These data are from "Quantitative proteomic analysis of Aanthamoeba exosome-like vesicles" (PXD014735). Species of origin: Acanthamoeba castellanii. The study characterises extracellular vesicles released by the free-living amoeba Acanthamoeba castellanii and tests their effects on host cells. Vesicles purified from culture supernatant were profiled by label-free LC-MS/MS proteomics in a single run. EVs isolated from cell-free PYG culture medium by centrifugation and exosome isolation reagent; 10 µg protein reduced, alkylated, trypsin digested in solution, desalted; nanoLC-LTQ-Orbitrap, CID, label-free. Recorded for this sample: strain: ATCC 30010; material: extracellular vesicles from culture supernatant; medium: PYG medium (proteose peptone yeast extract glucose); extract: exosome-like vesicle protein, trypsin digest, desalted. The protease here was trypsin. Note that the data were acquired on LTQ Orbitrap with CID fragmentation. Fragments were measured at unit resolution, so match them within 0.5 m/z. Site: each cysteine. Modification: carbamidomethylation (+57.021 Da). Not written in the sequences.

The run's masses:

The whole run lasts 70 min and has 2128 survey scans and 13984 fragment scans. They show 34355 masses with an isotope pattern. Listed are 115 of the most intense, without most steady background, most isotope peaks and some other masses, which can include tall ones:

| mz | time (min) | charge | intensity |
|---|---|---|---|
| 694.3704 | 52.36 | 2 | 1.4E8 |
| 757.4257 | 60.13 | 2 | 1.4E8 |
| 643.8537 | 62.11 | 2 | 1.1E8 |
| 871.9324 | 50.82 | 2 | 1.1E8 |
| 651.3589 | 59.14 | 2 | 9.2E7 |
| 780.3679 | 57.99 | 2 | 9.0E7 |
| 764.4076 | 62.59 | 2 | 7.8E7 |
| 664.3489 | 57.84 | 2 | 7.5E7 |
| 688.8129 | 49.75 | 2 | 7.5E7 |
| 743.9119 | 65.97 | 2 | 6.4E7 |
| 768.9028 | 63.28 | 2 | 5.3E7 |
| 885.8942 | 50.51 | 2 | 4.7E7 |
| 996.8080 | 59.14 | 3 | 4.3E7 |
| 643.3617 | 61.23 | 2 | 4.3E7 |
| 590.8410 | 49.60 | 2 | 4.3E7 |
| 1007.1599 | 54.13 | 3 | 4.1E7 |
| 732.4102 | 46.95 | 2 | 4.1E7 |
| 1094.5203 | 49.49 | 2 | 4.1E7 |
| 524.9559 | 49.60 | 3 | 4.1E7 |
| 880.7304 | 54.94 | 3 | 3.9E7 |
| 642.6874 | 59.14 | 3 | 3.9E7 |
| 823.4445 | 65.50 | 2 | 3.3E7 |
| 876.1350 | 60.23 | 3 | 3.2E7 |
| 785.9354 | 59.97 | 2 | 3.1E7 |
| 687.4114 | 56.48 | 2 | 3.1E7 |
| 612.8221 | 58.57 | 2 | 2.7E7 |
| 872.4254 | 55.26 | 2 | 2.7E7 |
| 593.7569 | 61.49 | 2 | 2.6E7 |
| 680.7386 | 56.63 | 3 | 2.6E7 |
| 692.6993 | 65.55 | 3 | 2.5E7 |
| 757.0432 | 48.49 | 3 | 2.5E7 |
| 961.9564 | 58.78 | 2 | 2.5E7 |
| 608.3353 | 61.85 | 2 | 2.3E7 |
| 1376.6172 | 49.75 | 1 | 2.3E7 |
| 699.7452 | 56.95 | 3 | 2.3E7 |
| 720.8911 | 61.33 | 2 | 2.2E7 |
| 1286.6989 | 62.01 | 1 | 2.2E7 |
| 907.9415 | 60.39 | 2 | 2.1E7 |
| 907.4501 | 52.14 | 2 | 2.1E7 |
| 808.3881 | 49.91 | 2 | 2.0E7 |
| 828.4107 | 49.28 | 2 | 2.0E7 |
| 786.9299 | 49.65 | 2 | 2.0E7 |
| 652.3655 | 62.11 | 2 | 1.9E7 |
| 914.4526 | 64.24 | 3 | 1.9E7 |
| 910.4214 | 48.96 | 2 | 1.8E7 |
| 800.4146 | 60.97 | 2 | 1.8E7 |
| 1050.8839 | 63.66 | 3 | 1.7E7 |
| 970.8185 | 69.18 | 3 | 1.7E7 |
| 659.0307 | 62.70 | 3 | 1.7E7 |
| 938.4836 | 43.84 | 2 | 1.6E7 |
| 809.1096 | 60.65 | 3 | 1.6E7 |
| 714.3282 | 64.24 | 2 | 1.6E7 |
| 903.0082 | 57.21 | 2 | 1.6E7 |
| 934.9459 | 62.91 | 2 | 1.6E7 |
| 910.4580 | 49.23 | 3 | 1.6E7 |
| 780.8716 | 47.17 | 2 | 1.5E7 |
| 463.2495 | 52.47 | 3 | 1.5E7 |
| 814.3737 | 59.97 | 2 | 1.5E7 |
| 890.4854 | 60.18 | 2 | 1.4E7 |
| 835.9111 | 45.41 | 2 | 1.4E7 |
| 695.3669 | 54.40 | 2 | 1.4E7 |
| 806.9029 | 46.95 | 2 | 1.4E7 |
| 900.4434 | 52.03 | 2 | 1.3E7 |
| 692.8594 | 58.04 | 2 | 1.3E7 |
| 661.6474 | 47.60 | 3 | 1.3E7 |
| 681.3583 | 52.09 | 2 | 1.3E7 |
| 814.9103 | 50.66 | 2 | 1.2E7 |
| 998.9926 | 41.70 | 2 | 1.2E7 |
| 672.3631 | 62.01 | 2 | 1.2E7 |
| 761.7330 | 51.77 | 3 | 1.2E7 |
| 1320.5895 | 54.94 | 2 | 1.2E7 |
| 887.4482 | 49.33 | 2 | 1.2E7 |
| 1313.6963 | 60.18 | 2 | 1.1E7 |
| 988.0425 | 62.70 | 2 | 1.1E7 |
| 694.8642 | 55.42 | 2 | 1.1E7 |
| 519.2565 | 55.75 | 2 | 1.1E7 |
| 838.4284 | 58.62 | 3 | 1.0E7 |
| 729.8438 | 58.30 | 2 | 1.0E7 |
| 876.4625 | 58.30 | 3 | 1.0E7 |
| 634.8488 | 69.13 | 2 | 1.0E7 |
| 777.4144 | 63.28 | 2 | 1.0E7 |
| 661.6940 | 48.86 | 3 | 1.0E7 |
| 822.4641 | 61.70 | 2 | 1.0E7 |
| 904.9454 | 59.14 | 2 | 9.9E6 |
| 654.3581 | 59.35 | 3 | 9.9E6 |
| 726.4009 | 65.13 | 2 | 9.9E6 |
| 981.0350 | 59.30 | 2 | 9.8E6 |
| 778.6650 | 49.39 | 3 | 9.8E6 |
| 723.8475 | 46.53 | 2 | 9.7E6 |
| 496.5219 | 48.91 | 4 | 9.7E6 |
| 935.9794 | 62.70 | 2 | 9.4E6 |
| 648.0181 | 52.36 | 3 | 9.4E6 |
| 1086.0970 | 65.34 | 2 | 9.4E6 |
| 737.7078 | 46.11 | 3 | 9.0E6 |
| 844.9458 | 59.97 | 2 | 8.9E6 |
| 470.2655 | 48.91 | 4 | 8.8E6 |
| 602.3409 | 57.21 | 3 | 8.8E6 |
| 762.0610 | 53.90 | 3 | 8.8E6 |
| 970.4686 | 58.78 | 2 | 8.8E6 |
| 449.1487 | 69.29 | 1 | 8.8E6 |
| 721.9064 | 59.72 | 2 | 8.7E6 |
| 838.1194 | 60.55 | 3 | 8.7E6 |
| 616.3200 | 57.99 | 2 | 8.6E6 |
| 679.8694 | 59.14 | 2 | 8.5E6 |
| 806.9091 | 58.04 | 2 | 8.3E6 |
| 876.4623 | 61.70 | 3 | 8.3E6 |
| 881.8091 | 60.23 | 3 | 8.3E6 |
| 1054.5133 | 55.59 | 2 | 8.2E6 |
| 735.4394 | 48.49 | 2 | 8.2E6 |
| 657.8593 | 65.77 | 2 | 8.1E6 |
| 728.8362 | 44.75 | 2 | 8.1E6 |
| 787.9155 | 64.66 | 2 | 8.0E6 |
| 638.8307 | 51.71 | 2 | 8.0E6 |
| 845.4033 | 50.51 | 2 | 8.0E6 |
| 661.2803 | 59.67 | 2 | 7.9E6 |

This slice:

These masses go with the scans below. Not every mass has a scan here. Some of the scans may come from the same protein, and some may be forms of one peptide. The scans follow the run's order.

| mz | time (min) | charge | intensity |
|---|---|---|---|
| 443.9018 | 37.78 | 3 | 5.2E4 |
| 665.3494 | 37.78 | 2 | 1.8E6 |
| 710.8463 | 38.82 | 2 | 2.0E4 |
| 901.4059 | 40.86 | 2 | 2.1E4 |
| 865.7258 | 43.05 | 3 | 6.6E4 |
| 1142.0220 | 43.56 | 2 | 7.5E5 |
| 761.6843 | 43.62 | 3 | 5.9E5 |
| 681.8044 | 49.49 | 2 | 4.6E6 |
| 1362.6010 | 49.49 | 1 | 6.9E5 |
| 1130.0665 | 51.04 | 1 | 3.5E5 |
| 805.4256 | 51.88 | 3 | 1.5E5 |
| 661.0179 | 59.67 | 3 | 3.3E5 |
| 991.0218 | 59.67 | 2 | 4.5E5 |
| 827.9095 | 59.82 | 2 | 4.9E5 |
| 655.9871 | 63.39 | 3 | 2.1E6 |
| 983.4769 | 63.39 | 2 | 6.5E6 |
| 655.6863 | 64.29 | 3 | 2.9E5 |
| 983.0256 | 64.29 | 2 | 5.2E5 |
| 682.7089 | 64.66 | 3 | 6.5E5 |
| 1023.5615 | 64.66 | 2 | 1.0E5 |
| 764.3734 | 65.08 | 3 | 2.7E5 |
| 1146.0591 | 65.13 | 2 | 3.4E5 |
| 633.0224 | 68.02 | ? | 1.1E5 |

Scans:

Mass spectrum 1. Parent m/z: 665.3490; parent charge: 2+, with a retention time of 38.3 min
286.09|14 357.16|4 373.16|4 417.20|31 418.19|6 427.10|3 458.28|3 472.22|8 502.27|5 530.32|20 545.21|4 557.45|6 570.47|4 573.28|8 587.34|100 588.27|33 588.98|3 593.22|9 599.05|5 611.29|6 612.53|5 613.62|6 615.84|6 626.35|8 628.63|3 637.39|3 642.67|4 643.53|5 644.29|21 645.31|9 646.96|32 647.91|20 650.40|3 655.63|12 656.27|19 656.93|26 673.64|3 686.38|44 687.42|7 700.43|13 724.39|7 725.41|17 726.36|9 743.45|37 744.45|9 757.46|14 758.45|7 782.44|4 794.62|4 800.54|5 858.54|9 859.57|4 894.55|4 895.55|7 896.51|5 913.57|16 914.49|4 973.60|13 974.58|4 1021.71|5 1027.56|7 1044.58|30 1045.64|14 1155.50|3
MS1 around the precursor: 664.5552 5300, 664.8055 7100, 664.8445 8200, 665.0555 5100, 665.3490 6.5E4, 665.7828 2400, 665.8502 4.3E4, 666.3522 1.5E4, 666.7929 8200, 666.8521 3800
Suggested sequence: VWADTAVGLNQR (confident)
Protein: Inosineuridine preferring nucleoside hydrolase family protein (ACA1_391430, L8GQ41)
Peaks accounted for:
- y5, 587.34
- y6, 686.38
- b7, 743.45
- y5 M+1, 588.27
- y3, 417.20
- y10, 1044.58
- b6, 644.29
- y4, 530.32
- prec-H2O++, 656.27
- b7-H2O, 725.41
- b9, 913.57
- y7, 757.46
- y10 M+1, 1045.64
- b2, 286.09
- y9, 973.60
- b7 M+1, 744.45
- b6 M+1, 645.31
- b7-H2O M+1, 726.36
- y8, 858.54
- b6-H2O, 626.35
- b4, 472.22
- b5, 573.28
- b9-H2O, 895.55
- y7 M+1, 758.45
- y6 M+1, 687.42
- y11++, 615.84
- y3 M+1, 418.19
- b8, 800.54
- b9-H2O M+1, 896.51
- a5, 545.21
- y8 M+1, 859.57
- b8-H2O, 782.44
- b9 M+1, 914.49
- y9 M+1, 974.58
- b3, 357.16
- b11, 1155.50

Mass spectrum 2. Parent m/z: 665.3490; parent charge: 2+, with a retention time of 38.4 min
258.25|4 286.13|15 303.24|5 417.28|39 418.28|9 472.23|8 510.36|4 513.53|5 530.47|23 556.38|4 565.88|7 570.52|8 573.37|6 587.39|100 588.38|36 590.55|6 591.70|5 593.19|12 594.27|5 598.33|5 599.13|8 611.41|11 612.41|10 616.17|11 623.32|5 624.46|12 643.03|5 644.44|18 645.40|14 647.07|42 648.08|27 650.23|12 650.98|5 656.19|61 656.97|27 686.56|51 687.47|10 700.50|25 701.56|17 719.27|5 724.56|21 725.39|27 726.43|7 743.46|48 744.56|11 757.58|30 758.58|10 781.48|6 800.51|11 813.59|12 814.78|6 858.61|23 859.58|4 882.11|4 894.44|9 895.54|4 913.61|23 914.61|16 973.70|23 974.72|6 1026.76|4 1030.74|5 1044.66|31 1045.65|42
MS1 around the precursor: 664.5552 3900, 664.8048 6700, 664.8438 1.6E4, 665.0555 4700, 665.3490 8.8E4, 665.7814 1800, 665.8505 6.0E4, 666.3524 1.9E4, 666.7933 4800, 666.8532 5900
The same precursor as scan 1 and at about the same time. Shared peaks include scan 1's y4, y5, y6, y7, y8, y9, y10 and y11++.
Suggested sequence: VWADTAVGLNQR (confident)
Protein: Inosineuridine preferring nucleoside hydrolase family protein (ACA1_391430, L8GQ41)
Peaks accounted for:
- y5, 587.39
- prec-H2O++, 656.19
- y6, 686.56
- b7, 743.46
- y3, 417.28
- y5 M+1, 588.38
- y10, 1044.66
- y7, 757.58
- b7-H2O, 725.39
- b9, 913.61
- y9, 973.70
- y8, 858.61
- y4, 530.47
- b6, 644.44
- b9 M+1, 914.61
- b2, 286.13
- b7 M+1, 744.56
- b8, 800.51
- y11++, 616.17
- y7 M+1, 758.58
- y6 M+1, 687.47
- y3 M+1, 418.28
- b4, 472.23
- b7-H2O M+1, 726.43
- b5, 573.37
- y9 M+1, 974.72
- y2, 303.24
- y8 M+1, 859.58
- a2, 258.25
- y10-H2O, 1026.76
- b5-NH3, 556.38

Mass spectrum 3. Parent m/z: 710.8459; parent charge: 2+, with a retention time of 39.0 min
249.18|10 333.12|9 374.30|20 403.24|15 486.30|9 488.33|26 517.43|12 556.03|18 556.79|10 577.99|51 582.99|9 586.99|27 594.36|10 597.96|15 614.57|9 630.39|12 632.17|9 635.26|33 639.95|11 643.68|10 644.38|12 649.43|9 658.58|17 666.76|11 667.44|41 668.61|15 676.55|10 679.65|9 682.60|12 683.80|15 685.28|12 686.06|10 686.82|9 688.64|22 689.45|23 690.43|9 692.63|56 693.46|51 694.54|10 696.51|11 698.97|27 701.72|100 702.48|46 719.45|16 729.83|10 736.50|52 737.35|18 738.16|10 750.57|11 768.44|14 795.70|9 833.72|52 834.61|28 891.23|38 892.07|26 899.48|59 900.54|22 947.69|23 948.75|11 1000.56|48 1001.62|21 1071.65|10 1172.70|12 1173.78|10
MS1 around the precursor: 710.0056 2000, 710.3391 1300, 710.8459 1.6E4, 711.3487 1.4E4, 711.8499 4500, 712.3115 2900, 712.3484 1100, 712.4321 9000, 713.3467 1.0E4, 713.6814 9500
Suggested sequence: TFTATYTFNAQR (confident)
Protein: GTPaseactivator protein for Ras-like GTPase (ACA1_166940, L8H0R6)
Peaks accounted for:
- prec-H2O++, 701.72
- y7, 899.48
- y6, 736.50
- y8, 1000.56
- b6-H2O, 667.44
- y5, 635.26
- y10++, 586.99
- y4, 488.33
- y7 M+1, 900.54
- y8 M+1, 1001.62
- y3, 374.30
- y6 M+1, 737.35
- y6-NH3, 719.45
- b6-H2O M+1, 668.61
- b4-H2O, 403.24
- b7-H2O, 768.44
- b6, 685.28
- y10, 1172.70
- y10 M+1, 1173.78
- b2, 249.18
- y9, 1071.65

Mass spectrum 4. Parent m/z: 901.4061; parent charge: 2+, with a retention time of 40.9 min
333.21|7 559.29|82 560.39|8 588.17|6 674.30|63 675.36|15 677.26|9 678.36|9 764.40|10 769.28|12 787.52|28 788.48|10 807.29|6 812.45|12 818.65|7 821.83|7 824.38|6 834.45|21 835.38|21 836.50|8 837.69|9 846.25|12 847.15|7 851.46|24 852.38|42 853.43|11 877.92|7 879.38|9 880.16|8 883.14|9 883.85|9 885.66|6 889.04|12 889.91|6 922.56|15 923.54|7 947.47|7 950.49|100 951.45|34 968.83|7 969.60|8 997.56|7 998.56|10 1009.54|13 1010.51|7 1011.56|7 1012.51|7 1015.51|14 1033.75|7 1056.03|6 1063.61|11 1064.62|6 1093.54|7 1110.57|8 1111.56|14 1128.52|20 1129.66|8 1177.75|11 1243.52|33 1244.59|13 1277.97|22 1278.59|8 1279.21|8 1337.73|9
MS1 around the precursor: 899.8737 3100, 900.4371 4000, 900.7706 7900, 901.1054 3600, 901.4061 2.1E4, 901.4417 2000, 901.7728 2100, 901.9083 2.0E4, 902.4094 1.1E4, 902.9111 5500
Suggested sequence: TYAECNIYLDPESAR (confident)
Protein: Inosineuridine preferring nucleoside hydrolase family protein (ACA1_391430, L8GQ41)
Peaks accounted for:
- y8, 950.49
- y5, 559.29
- y6, 674.30
- b7, 852.38
- y8 M+1, 951.45
- b10, 1243.52
- y7, 787.52
- b7-H2O, 834.45
- b9, 1128.52
- y6 M+1, 675.36
- b9-NH3, 1111.56
- b8, 1015.51
- b10 M+1, 1244.59
- y9, 1063.61
- y10, 1177.75
- b7 M+1, 853.43
- y7 M+1, 788.48
- y11, 1337.73
- b9-H2O, 1110.57
- b9 M+1, 1129.66
- y5 M+1, 560.39
- y3, 333.21
- b8-H2O, 997.56
- y9 M+1, 1064.62
- a7, 824.38

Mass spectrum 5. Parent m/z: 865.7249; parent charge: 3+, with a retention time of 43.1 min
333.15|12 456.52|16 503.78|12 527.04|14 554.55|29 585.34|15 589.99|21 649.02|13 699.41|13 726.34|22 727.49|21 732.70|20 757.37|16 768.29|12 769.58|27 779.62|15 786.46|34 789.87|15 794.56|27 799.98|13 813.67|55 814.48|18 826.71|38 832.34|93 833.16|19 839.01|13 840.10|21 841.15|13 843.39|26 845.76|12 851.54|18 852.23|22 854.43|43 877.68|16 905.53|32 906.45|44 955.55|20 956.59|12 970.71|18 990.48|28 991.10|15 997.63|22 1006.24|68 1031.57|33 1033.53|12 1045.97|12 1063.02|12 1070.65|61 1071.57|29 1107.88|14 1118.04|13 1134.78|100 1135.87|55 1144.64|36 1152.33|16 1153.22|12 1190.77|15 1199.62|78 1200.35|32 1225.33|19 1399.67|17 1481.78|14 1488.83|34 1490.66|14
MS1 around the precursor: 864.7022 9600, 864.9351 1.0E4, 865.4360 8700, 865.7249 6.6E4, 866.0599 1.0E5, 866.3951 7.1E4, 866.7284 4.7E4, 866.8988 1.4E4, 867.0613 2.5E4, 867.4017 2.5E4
Suggested sequence: TPEGACAVALHAGTDLNCGDFYQK (confident)
Protein: Betaxylosidase (ACA1_054690, L8H7L5)
Peaks accounted for:
- y21++, 1134.78
- y23+++, 832.34
- b20++, 1006.24
- y19++, 1070.65
- y14++, 813.67
- y9, 1144.64
- y13, 1488.83
- b8, 786.46
- y8, 1031.57
- y16++, 905.53
- b11++, 554.55
- y18++, 990.48
- b15++, 726.34
- b12++, 589.99
- b17++, 840.10
- b23++, 1225.33
- b10, 970.71
- b22-H2O++, 1152.33
- y6, 757.37
- b5, 456.52
- y4, 585.34
- y22+++, 799.98

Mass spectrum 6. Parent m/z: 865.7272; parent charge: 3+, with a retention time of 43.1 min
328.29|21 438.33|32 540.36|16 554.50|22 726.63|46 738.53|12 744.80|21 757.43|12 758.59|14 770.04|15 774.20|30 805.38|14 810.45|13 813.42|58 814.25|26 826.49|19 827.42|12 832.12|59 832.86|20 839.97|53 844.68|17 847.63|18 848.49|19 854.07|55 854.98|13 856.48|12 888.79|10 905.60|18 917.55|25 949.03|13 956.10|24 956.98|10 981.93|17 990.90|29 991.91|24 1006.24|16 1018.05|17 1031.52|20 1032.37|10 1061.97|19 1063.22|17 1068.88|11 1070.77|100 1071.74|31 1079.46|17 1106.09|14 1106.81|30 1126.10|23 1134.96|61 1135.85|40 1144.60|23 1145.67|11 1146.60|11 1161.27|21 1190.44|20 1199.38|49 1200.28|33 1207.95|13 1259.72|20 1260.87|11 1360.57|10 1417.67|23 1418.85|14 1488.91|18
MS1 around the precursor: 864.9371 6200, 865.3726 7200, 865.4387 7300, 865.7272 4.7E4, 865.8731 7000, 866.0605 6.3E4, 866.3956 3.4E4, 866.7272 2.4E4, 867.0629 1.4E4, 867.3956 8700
The same precursor as scan 5 and at about the same time. The peaks in common include that scan's y9, y13, y14++, y16++, y18++, y19++, y21++ and y23+++.
Suggested sequence: TPEGACAVALHAGTDLNCGDFYQK (confident)
Protein: Betaxylosidase (ACA1_054690, L8H7L5)
Peaks accounted for:
- y19++, 1070.77
- y21++, 1134.96
- y23+++, 832.12
- y14++, 813.42
- b17++, 839.97
- y22++, 1199.38
- b15++, 726.63
- y3, 438.33
- b16-H2O++, 774.20
- y18++, 990.90
- y7, 917.55
- y9, 1144.60
- y12, 1417.67
- b11++, 554.50
- b22++, 1161.27
- y13++, 744.80
- b3, 328.29
- y10, 1259.72
- y8, 1031.52
- y13, 1488.91
- y16++, 905.60
- b20++, 1006.24
- y12 M+1, 1418.85
- y20++, 1106.09
- y6, 757.43
- y9 M+1, 1145.67
- y10 M+1, 1260.87
- y11, 1360.57
- y8 M+1, 1032.37

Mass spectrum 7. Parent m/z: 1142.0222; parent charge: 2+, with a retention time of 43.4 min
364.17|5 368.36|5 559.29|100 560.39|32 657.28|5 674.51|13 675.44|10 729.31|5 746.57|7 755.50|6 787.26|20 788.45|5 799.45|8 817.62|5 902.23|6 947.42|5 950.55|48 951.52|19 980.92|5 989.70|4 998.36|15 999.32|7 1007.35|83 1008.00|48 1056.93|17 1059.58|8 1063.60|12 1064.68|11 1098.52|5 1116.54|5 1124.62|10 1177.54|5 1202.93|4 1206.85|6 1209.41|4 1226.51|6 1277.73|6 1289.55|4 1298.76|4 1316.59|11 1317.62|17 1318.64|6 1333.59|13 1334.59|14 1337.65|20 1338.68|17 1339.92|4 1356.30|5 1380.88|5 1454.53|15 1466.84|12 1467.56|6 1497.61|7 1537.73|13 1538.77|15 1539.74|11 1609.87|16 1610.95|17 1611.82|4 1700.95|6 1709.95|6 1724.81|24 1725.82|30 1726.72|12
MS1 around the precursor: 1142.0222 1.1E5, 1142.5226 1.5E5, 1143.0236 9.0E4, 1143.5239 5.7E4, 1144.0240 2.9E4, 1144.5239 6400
Relative to scan 4, the neutral mass is about 481.23 Da heavier. The peaks in common include scan 4's y5, y6, y7, y8, y9, y10 and y11. Shifted by that mass: scan 4's b7 to 1333.59 (b12 here), b9 to 1609.87 (b14 here), b10 to 1724.81 (b15 here).
Suggested sequence: GNVPNTYAECNIYLDPESAR (confident)
Protein: Inosineuridine preferring nucleoside hydrolase family protein (ACA1_391430, L8GQ41)
Peaks accounted for:
- y5, 559.29
- y17++, 1007.35
- y8, 950.55
- y5 M+1, 560.39
- b15 M+1, 1725.82
- b15, 1724.81
- y7, 787.26
- y11, 1337.65
- y8 M+1, 951.52
- y18++, 1056.93
- y11 M+1, 1338.68
- b14 M+1, 1610.95
- b14, 1609.87
- y13 M+1, 1538.77
- b12, 1333.59
- y6, 674.51
- y13, 1537.73
- y9, 1063.60
- y12, 1466.84
- b12-NH3, 1316.59
- b8-H2O, 799.45
- b7, 746.57
- y14, 1700.95
- y10, 1177.54
- b7-NH3, 729.31
- y7 M+1, 788.45
- b4, 368.36
- y6-NH3, 657.28
- b8, 817.62

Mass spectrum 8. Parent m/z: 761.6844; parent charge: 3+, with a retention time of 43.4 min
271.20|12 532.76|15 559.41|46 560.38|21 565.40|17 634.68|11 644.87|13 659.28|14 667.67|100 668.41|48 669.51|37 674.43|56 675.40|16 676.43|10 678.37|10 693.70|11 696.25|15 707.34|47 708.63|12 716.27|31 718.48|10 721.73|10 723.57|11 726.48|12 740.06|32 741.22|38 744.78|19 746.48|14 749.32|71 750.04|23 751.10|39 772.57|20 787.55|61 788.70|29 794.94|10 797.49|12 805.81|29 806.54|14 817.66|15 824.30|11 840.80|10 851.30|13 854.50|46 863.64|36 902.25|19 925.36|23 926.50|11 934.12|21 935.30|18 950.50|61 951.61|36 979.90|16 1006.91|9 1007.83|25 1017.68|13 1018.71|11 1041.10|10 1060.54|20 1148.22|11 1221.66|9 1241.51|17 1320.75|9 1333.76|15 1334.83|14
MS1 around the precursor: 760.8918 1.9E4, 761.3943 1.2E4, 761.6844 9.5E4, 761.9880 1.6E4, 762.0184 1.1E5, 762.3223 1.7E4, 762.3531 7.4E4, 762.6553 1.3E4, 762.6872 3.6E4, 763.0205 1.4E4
Same neutral mass as scan 7, at another charge and at about the same time. Recurring here: that scan's b7, b8, b12, y5, y6, y7, y8 and y17++.
Suggested sequence: GNVPNTYAECNIYLDPESAR (confident)
Protein: Inosineuridine preferring nucleoside hydrolase family protein (ACA1_391430, L8GQ41)
Peaks accounted for:
- b12++, 667.67
- b13++, 749.32
- y7, 787.55
- y8, 950.50
- y6, 674.43
- y5, 559.41
- y8 M+1, 951.61
- b13-H2O++, 740.06
- y7 M+1, 788.70
- b14++, 805.81
- y5 M+1, 560.38
- b6-H2O, 565.40
- y6 M+1, 675.40
- b12, 1333.76
- b8, 817.66
- b7, 746.48
- b12 M+1, 1334.83
- y14++, 851.30
- b3, 271.20
- a7, 718.48
- y17++, 1006.91

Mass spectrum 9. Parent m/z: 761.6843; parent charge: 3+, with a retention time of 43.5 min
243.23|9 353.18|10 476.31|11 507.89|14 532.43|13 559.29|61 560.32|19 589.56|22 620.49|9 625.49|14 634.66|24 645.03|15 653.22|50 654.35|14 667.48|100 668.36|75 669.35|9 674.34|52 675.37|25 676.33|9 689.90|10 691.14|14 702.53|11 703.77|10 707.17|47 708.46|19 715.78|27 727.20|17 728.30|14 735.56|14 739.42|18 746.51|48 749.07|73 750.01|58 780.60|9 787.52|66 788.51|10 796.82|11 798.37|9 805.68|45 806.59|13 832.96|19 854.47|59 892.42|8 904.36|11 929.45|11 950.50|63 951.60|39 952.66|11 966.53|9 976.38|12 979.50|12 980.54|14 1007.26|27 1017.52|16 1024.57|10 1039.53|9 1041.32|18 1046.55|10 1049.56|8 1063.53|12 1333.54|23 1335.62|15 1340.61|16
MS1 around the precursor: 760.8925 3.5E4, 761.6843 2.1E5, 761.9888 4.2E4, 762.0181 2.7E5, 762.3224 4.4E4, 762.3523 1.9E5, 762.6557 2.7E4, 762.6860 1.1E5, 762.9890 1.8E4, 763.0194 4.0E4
Same precursor as scan 8 and at about the same time. Recurring here: that scan's b12++, b13++, b14++, y5, y6, y7, y8 and y17++.
Suggested sequence: GNVPNTYAECNIYLDPESAR (probable)
Protein: Inosineuridine preferring nucleoside hydrolase family protein (ACA1_391430, L8GQ41)
Peaks accounted for:
- b12++, 667.48
- b13++, 749.07
- y7, 787.52
- y8, 950.50
- y5, 559.29
- y6, 674.34
- b7, 746.51
- b14++, 805.68
- y8 M+1, 951.60
- y17++, 1007.26
- y6 M+1, 675.37
- b12, 1333.54
- y10++, 589.56
- y5 M+1, 560.32
- y9++, 532.43
- b17++, 976.38
- y9, 1063.53
- b9-NH3, 929.45
- y7 M+1, 788.51
- a3, 243.23

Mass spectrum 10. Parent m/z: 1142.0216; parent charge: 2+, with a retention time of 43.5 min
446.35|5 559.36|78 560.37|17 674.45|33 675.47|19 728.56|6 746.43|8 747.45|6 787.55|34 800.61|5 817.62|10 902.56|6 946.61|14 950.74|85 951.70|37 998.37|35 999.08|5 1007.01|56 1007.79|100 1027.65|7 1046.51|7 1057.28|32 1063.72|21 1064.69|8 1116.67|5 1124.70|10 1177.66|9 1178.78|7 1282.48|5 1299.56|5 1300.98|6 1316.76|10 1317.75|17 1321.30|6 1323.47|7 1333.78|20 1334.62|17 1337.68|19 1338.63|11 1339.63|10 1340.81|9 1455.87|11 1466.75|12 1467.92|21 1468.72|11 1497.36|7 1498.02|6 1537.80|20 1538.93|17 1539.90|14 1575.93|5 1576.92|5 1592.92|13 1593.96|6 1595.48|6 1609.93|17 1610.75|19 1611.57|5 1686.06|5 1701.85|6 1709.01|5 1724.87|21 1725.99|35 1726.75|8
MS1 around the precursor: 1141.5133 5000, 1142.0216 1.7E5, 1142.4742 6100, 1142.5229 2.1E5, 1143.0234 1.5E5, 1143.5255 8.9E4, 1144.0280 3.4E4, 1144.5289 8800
The same precursor as scan 7 and at about the same time. The peaks in common include that scan's y7, y8, y9, y10, y11, y12, y13 and y17++.
Suggested sequence: GNVPNTYAECNIYLDPESAR (confident)
Protein: Inosineuridine preferring nucleoside hydrolase family protein (ACA1_391430, L8GQ41)
Peaks accounted for:
- y8, 950.74
- y5, 559.36
- y17++, 1007.01
- y8 M+1, 951.70
- y7, 787.55
- y6, 674.45
- y9, 1063.72
- b15, 1724.87
- y13, 1537.80
- b12, 1333.78
- b14 M+1, 1610.75
- y11, 1337.68
- y6 M+1, 675.47
- y13 M+1, 1538.93
- b14, 1609.93
- y5 M+1, 560.37
- b12 M+1, 1334.62
- b9, 946.61
- b14-NH3, 1592.92
- y12, 1466.75
- y11 M+1, 1338.63
- b12-NH3, 1316.76
- b8, 817.62
- y10, 1177.66
- y9 M+1, 1064.69
- b7, 746.43
- y10 M+1, 1178.78
- b14-NH3 M+1, 1593.96
- b7-H2O, 728.56
- b8-NH3, 800.61

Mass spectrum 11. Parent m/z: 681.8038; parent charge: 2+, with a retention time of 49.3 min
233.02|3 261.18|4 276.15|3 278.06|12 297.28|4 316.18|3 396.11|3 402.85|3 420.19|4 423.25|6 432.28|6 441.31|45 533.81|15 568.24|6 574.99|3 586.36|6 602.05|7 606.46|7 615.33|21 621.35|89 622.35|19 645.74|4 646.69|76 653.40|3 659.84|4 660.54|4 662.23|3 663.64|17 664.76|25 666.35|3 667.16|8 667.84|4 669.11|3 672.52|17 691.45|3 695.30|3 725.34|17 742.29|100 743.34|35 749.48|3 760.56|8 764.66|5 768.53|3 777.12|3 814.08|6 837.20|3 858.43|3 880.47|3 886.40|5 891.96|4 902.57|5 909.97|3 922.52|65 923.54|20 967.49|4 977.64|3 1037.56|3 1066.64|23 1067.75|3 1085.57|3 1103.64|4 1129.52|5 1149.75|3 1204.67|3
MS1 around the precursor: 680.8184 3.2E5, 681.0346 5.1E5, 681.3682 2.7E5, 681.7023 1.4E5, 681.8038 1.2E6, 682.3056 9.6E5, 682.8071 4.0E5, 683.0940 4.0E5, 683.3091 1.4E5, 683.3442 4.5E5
Suggested sequence: NYYPGFPQVYD (confident)
Protein: Inosineuridine preferring nucleoside hydrolase family protein (ACA1_391430, L8GQ41)
Peaks accounted for:
- b6, 742.29
- y5, 621.35
- y8, 922.52
- b3, 441.31
- b6 M+1, 743.34
- b9, 1066.64
- y8 M+1, 923.54
- y5 M+1, 622.35
- prec-H2O++, 672.52
- b6-NH3, 725.34
- b2, 278.06
- b3-H2O, 423.25
- b8, 967.49
- y2, 297.28
- b2-NH3, 261.18
- b9 M+1, 1067.75
- y9, 1085.57
- y6, 768.53
- y3, 396.11

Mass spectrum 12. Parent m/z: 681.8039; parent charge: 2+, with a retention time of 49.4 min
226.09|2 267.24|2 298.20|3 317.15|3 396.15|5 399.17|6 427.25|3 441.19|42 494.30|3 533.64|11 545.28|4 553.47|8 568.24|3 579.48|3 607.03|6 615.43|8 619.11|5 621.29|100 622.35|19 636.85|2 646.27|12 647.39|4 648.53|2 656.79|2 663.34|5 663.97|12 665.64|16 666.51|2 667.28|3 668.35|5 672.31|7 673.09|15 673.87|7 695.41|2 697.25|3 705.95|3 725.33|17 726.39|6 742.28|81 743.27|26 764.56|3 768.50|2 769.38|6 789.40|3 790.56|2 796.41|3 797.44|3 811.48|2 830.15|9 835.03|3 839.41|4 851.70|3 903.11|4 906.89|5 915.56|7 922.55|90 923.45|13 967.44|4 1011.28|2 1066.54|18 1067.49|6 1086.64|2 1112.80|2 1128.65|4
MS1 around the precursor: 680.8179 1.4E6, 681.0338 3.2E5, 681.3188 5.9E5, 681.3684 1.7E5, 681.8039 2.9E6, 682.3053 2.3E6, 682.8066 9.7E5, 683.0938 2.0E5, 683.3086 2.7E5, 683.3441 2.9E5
Same precursor as scan 11 and at about the same time. Shared peaks include scan 11's b3, b6, b8, b9, y3, y5, y6 and y8.
Suggested sequence: NYYPGFPQVYD (confident)
Protein: Inosineuridine preferring nucleoside hydrolase family protein (ACA1_391430, L8GQ41)
Peaks accounted for:
- y5, 621.29
- y8, 922.55
- b6, 742.28
- b3, 441.19
- b6 M+1, 743.27
- y5 M+1, 622.35
- b9, 1066.54
- b6-NH3, 725.33
- prec-H2O++, 673.09
- y8 M+1, 923.45
- b6-NH3 M+1, 726.39
- y3, 396.15
- b8, 967.44
- b7, 839.41
- y6, 768.50

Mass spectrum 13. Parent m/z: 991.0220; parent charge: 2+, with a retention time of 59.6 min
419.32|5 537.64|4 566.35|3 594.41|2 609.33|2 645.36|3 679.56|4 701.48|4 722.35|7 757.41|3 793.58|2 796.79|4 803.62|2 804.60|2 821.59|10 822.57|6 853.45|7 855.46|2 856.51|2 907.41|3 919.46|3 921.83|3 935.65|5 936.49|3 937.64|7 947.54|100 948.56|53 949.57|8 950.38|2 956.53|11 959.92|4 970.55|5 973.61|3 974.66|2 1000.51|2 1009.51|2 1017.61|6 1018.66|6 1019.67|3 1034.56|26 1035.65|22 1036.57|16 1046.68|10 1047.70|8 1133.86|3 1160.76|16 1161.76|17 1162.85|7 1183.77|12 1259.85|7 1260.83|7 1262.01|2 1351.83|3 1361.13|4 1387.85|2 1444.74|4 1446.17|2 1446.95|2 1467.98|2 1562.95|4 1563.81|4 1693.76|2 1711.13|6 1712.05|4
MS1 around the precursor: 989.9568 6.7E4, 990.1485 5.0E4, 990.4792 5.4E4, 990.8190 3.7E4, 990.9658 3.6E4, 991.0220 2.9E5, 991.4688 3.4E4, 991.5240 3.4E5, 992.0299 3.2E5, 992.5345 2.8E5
Suggested sequence: IYIM(+15.99)GGAVNVPGNLFFPR (confident)
Protein: Inosineuridine preferring nucleoside hydrolase family protein (ACA1_391430, L8GQ41)
Peaks accounted for:
- y8, 947.54
- y8 M+1, 948.56
- b10, 1034.56
- y10, 1160.76
- y9, 1046.68
- b8, 821.59
- y9 M+1, 1047.70
- y11, 1259.85
- y11 M+1, 1260.83
- b7, 722.35
- b10-NH3, 1017.61
- b8 M+1, 822.57
- y3, 419.32
- b9, 935.65
- y5, 679.56
- b15, 1562.95
- y14, 1444.74
- b15 M+1, 1563.81
- b9 M+1, 936.49
- b8-H2O, 803.62
- b5, 594.41

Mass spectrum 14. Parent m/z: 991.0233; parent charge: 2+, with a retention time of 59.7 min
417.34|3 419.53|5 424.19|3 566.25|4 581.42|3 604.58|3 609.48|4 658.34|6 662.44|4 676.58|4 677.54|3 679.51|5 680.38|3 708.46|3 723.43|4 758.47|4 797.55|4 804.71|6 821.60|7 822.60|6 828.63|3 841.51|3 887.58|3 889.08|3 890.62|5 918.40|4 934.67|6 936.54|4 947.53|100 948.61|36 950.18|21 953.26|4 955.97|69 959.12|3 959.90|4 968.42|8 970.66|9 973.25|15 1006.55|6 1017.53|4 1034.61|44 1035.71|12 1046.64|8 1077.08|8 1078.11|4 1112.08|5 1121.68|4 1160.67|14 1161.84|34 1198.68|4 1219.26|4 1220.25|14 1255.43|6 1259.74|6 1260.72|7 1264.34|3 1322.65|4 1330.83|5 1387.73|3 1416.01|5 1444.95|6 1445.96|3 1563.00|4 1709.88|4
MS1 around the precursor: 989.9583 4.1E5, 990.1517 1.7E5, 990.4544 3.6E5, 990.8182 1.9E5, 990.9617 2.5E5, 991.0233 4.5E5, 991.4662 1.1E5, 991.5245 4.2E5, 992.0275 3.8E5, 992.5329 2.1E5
Same precursor as scan 13 and at about the same time. Shared peaks include that scan's b10, b15, y5, y8, y9, y10, y11 and y14.
Suggested sequence: IYIM(+15.99)GGAVNVPGNLFFPR (confident)
Protein: Inosineuridine preferring nucleoside hydrolase family protein (ACA1_391430, L8GQ41)
Peaks accounted for:
- y8, 947.53
- b10, 1034.61
- y8 M+1, 948.61
- y10, 1160.67
- b10 M+1, 1035.71
- y9, 1046.64
- b8, 821.60
- y14, 1444.95
- y17++, 934.67
- y11, 1259.74
- a10, 1006.55
- y12, 1330.83
- y5, 679.51
- y5-NH3, 662.44
- b9-NH3, 918.40
- b16, 1709.88
- b10-NH3, 1017.53
- b15, 1563.00
- y14 M+1, 1445.96

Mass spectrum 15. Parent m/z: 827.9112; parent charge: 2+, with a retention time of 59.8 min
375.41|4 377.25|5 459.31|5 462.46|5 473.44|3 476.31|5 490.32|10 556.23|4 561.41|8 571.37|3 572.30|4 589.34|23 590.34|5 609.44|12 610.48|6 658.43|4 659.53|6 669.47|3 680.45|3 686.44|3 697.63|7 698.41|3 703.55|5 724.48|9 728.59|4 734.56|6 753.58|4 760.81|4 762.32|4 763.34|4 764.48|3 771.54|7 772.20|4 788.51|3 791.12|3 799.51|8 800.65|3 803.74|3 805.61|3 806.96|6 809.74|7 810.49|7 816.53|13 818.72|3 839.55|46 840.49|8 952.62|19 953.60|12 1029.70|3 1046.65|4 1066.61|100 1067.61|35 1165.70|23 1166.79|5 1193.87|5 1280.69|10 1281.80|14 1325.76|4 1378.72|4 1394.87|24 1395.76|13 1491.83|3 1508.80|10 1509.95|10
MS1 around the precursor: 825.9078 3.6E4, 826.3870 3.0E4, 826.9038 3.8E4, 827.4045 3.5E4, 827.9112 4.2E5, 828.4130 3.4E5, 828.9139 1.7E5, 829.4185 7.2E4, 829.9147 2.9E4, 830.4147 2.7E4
Suggested sequence: IFNDVNIDDFMAIK (confident)
Protein: Inosineuridine preferring nucleoside hydrolase family protein (ACA1_391430, L8GQ41)
Peaks accounted for:
- y9, 1066.61
- y7, 839.55
- y9 M+1, 1067.61
- y12, 1394.87
- y10, 1165.70
- b5, 589.34
- y8, 952.62
- b7, 816.53
- b12, 1395.76
- y8 M+1, 953.60
- y5, 609.44
- b4, 490.32
- b13, 1508.80
- b13 M+1, 1509.95
- y11, 1280.69
- y6, 724.48
- y7 M+1, 840.49
- b7-NH3, 799.51
- a5, 561.41
- y13++, 771.54
- y5 M+1, 610.48
- b5 M+1, 590.34
- y4, 462.46
- y10 M+1, 1166.79
- b6, 703.55
- b5-NH3, 572.30
- b3, 375.41
- b12-NH3, 1378.72
- b9, 1046.65
- b6-NH3, 686.44
- b7-NH3 M+1, 800.65
- a7, 788.51
- b13-NH3, 1491.83
- b5-H2O, 571.37
- b4-NH3, 473.44

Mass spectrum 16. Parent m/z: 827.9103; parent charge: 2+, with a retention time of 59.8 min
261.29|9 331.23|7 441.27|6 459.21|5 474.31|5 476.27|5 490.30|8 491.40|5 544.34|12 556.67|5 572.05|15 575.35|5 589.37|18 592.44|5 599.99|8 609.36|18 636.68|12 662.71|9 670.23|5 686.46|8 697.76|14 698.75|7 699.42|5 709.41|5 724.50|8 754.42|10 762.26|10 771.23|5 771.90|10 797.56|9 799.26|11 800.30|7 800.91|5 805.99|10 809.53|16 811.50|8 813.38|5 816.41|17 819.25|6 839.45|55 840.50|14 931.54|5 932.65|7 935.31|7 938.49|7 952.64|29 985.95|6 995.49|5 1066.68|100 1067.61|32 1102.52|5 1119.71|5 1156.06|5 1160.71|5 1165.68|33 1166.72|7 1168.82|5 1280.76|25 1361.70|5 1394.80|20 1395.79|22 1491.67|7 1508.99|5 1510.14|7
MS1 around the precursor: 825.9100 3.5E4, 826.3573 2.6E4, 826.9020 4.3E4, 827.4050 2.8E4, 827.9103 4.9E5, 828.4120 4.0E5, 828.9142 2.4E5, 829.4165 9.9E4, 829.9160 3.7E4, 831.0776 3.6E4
Same precursor as scan 15 and at about the same time. Shared peaks include that scan's y5, y6, y7, y8, y9, y10, y11 and y12.
Suggested sequence: IFNDVNIDDFMAIK (confident)
Protein: Inosineuridine preferring nucleoside hydrolase family protein (ACA1_391430, L8GQ41)
Peaks accounted for:
- y9, 1066.68
- y7, 839.45
- y10, 1165.68
- y9 M+1, 1067.61
- y8, 952.64
- y11, 1280.76
- b12, 1395.79
- y12, 1394.80
- b5, 589.37
- y5, 609.36
- b7, 816.41
- y7 M+1, 840.50
- b2, 261.29
- b4, 490.30
- y6, 724.50
- b6-NH3, 686.46
- y10 M+1, 1166.72
- y3, 331.23
- prec-H2O++, 819.25
- y5-NH3, 592.44
- b8, 931.54

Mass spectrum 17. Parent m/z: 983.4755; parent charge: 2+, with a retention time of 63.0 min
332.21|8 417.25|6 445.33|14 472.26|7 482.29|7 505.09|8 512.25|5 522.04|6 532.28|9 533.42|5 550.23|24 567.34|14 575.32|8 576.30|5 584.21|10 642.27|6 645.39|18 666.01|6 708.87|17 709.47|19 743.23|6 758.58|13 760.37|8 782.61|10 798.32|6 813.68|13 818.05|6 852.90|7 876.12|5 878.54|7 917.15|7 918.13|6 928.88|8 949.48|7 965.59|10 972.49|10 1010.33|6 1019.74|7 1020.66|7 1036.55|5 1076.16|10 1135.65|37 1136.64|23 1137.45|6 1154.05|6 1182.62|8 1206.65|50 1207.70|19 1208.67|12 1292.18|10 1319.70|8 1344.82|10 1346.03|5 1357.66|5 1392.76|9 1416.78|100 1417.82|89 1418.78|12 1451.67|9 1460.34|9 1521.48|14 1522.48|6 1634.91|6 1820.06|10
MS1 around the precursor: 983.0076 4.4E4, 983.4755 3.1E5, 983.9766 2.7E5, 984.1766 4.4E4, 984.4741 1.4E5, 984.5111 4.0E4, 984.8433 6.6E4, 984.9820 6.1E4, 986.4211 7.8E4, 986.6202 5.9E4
Suggested sequence: ATDDFPIADDFIAELGQK (confident)
Protein: Inosineuridine preferring nucleoside hydrolase family protein (ACA1_391430, L8GQ41)
Peaks accounted for:
- y13, 1416.78
- y13 M+1, 1417.82
- y11, 1206.65
- y10, 1135.65
- b5, 550.23
- y10 M+1, 1136.64
- y11 M+1, 1207.70
- y6, 645.39
- y13++, 708.87
- y4, 445.33
- y7, 758.58
- y14++, 782.61
- b17, 1820.06
- b5-H2O, 532.28
- b13, 1392.76
- y12, 1319.70
- b7, 760.37
- y3, 332.21
- b15, 1634.91

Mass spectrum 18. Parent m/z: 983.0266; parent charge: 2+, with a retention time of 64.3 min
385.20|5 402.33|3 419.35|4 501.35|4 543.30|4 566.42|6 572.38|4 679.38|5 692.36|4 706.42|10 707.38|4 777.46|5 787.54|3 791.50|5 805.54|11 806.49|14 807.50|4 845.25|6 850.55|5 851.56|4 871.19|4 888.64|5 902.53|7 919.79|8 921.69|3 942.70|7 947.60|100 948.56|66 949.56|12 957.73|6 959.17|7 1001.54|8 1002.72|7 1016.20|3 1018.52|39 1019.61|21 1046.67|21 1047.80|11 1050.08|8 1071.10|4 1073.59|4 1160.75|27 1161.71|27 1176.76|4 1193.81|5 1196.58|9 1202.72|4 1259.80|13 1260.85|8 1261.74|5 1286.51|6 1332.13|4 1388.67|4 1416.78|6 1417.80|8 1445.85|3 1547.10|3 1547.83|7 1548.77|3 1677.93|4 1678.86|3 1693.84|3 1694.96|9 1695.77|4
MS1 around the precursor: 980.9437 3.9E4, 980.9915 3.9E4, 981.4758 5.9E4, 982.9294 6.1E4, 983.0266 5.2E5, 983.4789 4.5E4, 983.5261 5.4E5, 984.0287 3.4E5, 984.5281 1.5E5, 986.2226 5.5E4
Against scan 13, this peptide measures about 15.99 Da lighter. Shared peaks include scan 13's y3, y5, y8, y9, y10 and y11. Shifted by that mass: that scan's b7 to 706.42, b8 to 805.54, b10 to 1018.52.
Suggested sequence: IYIMGGAVNVPGNLFFPR (confident)
Protein: Inosineuridine preferring nucleoside hydrolase family protein (ACA1_391430, L8GQ41)
Peaks accounted for:
- y8, 947.60
- y8 M+1, 948.56
- b10, 1018.52
- y10, 1160.75
- b10 M+1, 1019.61
- y9, 1046.67
- y11, 1259.80
- b8, 805.54
- y9 M+1, 1047.80
- b7, 706.42
- b10-NH3, 1001.54
- y11 M+1, 1260.85
- b9-NH3, 902.53
- y4, 566.42
- a8, 777.46
- y7, 850.55
- y5, 679.38
- b7 M+1, 707.38
- y3, 419.35
- b16, 1693.84
- y3-NH3, 402.33
- b8-H2O, 787.54

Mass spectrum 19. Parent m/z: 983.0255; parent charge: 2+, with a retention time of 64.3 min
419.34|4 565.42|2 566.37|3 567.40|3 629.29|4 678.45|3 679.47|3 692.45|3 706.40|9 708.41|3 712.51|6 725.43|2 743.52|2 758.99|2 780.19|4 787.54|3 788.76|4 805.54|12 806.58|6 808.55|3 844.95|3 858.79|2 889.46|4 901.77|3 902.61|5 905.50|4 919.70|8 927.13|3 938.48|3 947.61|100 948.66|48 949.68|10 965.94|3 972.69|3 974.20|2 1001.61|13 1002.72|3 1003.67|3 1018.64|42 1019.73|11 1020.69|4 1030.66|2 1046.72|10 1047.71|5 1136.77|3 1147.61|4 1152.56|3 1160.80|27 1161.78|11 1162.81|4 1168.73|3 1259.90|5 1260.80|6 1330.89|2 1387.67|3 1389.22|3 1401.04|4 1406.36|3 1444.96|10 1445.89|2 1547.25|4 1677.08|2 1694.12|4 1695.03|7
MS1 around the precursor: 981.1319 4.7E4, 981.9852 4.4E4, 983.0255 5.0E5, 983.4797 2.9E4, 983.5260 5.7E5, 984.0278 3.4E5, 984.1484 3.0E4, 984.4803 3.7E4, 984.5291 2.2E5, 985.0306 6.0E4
Same precursor as scan 18 and at about the same time. Recurring here: scan 18's b16, y3, y4, y5, y8, y9, y10 and y11.
Suggested sequence: IYIMGGAVNVPGNLFFPR (confident)
Protein: Inosineuridine preferring nucleoside hydrolase family protein (ACA1_391430, L8GQ41)
Peaks accounted for:
- y8, 947.61
- y8 M+1, 948.66
- b10, 1018.64
- y10, 1160.80
- b10-NH3, 1001.61
- b8, 805.54
- b10 M+1, 1019.73
- y10 M+1, 1161.78
- y14, 1444.96
- y9, 1046.72
- b7, 706.40
- b9, 919.70
- b8 M+1, 806.58
- y9 M+1, 1047.71
- y11, 1259.90
- b9-NH3, 902.61
- b16, 1694.12
- y3, 419.34
- b10-NH3 M+1, 1002.72
- b8-H2O, 787.54
- y5, 679.47
- a7, 678.45
- y4, 566.37
- prec-H2O++, 974.20
- y14 M+1, 1445.89
- b16-NH3, 1677.08
- y12, 1330.89

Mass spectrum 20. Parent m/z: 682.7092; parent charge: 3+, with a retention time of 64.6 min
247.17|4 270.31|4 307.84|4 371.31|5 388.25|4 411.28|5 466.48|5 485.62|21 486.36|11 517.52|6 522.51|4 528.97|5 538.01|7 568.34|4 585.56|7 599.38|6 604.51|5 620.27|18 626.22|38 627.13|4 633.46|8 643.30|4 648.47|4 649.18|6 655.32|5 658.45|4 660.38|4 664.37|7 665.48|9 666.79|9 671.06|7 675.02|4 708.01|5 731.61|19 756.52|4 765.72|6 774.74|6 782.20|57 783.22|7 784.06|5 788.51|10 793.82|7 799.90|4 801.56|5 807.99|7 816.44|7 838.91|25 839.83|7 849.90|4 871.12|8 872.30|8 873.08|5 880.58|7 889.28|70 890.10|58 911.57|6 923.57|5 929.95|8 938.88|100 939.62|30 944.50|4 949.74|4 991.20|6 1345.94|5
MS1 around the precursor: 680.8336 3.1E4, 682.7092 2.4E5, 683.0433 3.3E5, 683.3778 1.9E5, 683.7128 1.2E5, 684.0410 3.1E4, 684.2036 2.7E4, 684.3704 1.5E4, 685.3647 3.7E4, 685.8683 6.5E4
Suggested sequence: AVVTITEYLSHVESTLVGK (confident)
Protein: Transmembrane protein (ACA1_373540, L8GJC3)
Peaks accounted for:
- y17++, 938.88
- y16++, 889.28
- y14++, 782.20
- y17+++, 626.22
- y15++, 838.91
- y9++, 485.62
- y13++, 731.61
- y17-H2O+++, 620.27
- y12++, 666.79
- b16++, 872.30
- y5, 517.52
- y10++, 528.97
- y6, 604.51
- b4, 371.31
- b3, 270.31

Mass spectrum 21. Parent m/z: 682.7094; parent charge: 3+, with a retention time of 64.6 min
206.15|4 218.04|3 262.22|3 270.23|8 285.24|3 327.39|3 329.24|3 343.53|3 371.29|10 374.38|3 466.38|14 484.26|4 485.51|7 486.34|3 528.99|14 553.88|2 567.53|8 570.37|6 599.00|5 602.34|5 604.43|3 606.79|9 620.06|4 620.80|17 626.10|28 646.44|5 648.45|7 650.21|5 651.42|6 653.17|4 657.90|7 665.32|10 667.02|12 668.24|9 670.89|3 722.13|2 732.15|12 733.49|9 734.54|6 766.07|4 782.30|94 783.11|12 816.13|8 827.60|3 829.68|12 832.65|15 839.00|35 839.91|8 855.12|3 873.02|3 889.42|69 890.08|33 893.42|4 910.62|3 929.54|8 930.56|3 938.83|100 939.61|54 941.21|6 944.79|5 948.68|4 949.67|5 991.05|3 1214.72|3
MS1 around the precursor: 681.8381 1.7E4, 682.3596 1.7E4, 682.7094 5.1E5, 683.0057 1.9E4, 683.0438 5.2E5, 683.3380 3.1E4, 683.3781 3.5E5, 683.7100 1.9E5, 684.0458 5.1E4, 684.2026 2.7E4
Same precursor as scan 20 and at about the same time. Recurring here: that scan's y6, y9++, y10++, y12++, y14++, y16++, y17++ and y17+++.
Suggested sequence: AVVTITEYLSHVESTLVGK (confident)
Protein: Transmembrane protein (ACA1_373540, L8GJC3)
Peaks accounted for:
- y17++, 938.83
- y14++, 782.30
- y16++, 889.42
- y17+++, 626.10
- y8, 832.65
- y10++, 528.99
- b5-H2O, 466.38
- y12++, 667.02
- y15-H2O++, 829.68
- b4, 371.29
- y7, 733.49
- b6-H2O, 567.53
- b15++, 816.13
- b3, 270.23
- y9++, 485.51
- b5, 484.26
- y6, 604.43
- b11, 1214.72
- y3-H2O, 285.24
- b13++, 722.13

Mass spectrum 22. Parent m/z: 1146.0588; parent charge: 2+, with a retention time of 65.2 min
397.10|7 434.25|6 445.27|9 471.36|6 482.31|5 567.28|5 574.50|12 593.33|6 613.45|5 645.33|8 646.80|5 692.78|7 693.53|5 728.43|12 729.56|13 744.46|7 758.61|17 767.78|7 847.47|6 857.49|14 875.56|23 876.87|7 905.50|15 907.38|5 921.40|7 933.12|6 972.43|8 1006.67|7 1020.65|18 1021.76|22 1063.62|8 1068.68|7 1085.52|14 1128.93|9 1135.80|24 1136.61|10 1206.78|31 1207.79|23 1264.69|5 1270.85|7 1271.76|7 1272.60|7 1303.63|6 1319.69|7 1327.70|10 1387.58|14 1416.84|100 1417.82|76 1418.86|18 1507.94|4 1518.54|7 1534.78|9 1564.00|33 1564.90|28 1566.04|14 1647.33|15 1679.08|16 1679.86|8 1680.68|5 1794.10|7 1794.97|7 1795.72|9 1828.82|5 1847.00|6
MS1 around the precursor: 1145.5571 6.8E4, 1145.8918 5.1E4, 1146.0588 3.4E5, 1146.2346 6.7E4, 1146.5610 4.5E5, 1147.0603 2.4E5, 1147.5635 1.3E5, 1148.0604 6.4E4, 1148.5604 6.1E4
Against scan 17, this peptide measures about 325.17 Da heavier. Shared peaks include that scan's y4, y6, y7, y10, y11 and y13. Shifted by that mass: that scan's b5 to 875.56 (b8 here).
Suggested sequence: PLDATDDFPIADDFIAELGQK (confident)
Protein: Inosineuridine preferring nucleoside hydrolase family protein (ACA1_391430, L8GQ41)
Peaks accounted for:
- y13, 1416.84
- y13 M+1, 1417.82
- y14, 1564.00
- y11, 1206.78
- y14 M+1, 1564.90
- y10, 1135.80
- b8, 875.56
- y11 M+1, 1207.79
- y9, 1020.65
- y7, 758.61
- y15, 1679.08
- y8, 905.50
- b8-H2O, 857.49
- b7, 728.43
- y5, 574.50
- y10 M+1, 1136.61
- y4, 445.27
- y6, 645.33
- b12, 1271.76
- y16, 1794.10
- y16 M+1, 1794.97
- b12 M+1, 1272.60
- b10-NH3, 1068.68
- a8, 847.47
- b17, 1847.00
- b6, 613.45

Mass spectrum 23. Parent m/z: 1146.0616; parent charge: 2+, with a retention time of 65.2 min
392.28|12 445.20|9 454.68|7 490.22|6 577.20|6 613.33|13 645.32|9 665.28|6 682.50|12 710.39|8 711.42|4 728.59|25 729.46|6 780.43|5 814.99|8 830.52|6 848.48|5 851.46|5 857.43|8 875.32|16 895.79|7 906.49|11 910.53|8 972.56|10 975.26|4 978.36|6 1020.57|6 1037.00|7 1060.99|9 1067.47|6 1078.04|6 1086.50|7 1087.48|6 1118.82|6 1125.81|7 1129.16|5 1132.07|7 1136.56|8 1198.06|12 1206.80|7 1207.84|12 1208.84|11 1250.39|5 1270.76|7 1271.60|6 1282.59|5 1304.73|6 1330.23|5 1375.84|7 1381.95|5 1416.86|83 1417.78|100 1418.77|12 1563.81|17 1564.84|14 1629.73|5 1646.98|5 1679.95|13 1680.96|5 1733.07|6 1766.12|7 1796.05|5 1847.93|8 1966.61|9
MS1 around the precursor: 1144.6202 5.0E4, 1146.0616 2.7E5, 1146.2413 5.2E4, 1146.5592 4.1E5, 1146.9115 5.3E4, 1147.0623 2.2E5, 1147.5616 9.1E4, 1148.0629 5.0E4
The same precursor as scan 22 and at about the same time. The peaks in common include scan 22's b7, b8, y4, y6, y9, y11, y13 and y14.
Suggested sequence: PLDATDDFPIADDFIAELGQK (probable)
Protein: Inosineuridine preferring nucleoside hydrolase family protein (ACA1_391430, L8GQ41)
Peaks accounted for:
- y13, 1416.86
- b7, 728.59
- y14, 1563.81
- b8, 875.32
- y14 M+1, 1564.84
- b6, 613.33
- b9, 972.56
- y6, 645.32
- y4, 445.20
- b7-H2O, 710.39
- b8-H2O, 857.43
- y11, 1206.80
- y9, 1020.57
- b10-H2O, 1067.47
- b7 M+1, 729.46
- b15, 1646.98
- b7-H2O M+1, 711.42

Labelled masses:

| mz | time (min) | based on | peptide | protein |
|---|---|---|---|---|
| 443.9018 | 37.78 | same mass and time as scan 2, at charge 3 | VWADTAVGLNQR | Inosineuridine preferring nucleoside hydrolase family protein (L8GQ41) |
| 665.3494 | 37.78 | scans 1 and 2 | VWADTAVGLNQR | Inosineuridine preferring nucleoside hydrolase family protein (L8GQ41) |
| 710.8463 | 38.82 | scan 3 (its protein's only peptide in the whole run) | TFTATYTFNAQR | GTPaseactivator protein for Ras-like GTPase (L8H0R6) (rests on one peptide) |
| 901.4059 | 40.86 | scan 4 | TYAECNIYLDPESAR | Inosineuridine preferring nucleoside hydrolase family protein (L8GQ41) |
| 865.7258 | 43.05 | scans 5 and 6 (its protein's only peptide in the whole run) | TPEGACAVALHAGTDLNCGDFYQK | Betaxylosidase (L8H7L5) (rests on one peptide) |
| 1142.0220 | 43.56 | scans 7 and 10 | GNVPNTYAECNIYLDPESAR | Inosineuridine preferring nucleoside hydrolase family protein (L8GQ41) |
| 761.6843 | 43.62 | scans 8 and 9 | GNVPNTYAECNIYLDPESAR | Inosineuridine preferring nucleoside hydrolase family protein (L8GQ41) |
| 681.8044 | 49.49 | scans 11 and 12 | NYYPGFPQVYD | Inosineuridine preferring nucleoside hydrolase family protein (L8GQ41) |
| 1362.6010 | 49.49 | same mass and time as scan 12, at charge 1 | NYYPGFPQVYD | Inosineuridine preferring nucleoside hydrolase family protein (L8GQ41) |
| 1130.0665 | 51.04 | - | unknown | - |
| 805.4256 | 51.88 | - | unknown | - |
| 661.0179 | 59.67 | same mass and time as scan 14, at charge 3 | IYIM(+15.99)GGAVNVPGNLFFPR | Inosineuridine preferring nucleoside hydrolase family protein (L8GQ41) |
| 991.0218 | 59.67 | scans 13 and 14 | IYIM(+15.99)GGAVNVPGNLFFPR | Inosineuridine preferring nucleoside hydrolase family protein (L8GQ41) |
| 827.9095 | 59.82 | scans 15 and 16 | IFNDVNIDDFMAIK | Inosineuridine preferring nucleoside hydrolase family protein (L8GQ41) |
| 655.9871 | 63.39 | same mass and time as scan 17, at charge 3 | ATDDFPIADDFIAELGQK | Inosineuridine preferring nucleoside hydrolase family protein (L8GQ41) |
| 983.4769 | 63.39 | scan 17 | ATDDFPIADDFIAELGQK | Inosineuridine preferring nucleoside hydrolase family protein (L8GQ41) |
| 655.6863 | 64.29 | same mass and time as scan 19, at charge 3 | IYIMGGAVNVPGNLFFPR | Inosineuridine preferring nucleoside hydrolase family protein (L8GQ41) |
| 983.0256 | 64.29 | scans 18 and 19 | IYIMGGAVNVPGNLFFPR | Inosineuridine preferring nucleoside hydrolase family protein (L8GQ41) |
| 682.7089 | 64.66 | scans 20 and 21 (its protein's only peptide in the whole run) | AVVTITEYLSHVESTLVGK | Transmembrane protein (L8GJC3) (rests on one peptide) |
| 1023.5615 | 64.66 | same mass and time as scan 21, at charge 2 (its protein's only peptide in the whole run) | AVVTITEYLSHVESTLVGK | Transmembrane protein (L8GJC3) (rests on one peptide) |
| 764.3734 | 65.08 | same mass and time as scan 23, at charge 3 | PLDATDDFPIADDFIAELGQK | Inosineuridine preferring nucleoside hydrolase family protein (L8GQ41) |
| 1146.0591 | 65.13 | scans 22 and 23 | PLDATDDFPIADDFIAELGQK | Inosineuridine preferring nucleoside hydrolase family protein (L8GQ41) |
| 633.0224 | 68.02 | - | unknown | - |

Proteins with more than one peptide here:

- Scans 1, 2, 4, 7, 8, 9, 10, 11, 12, 13, 14, 15, 16, 17, 18, 19, 22 and 23: 8 peptides of Inosineuridine preferring nucleoside hydrolase family protein (ACA1_391430, L8GQ41). These scans cover residues 58-71, 147-158, 168-178, 219-256 and 269-289 of its 385 residues.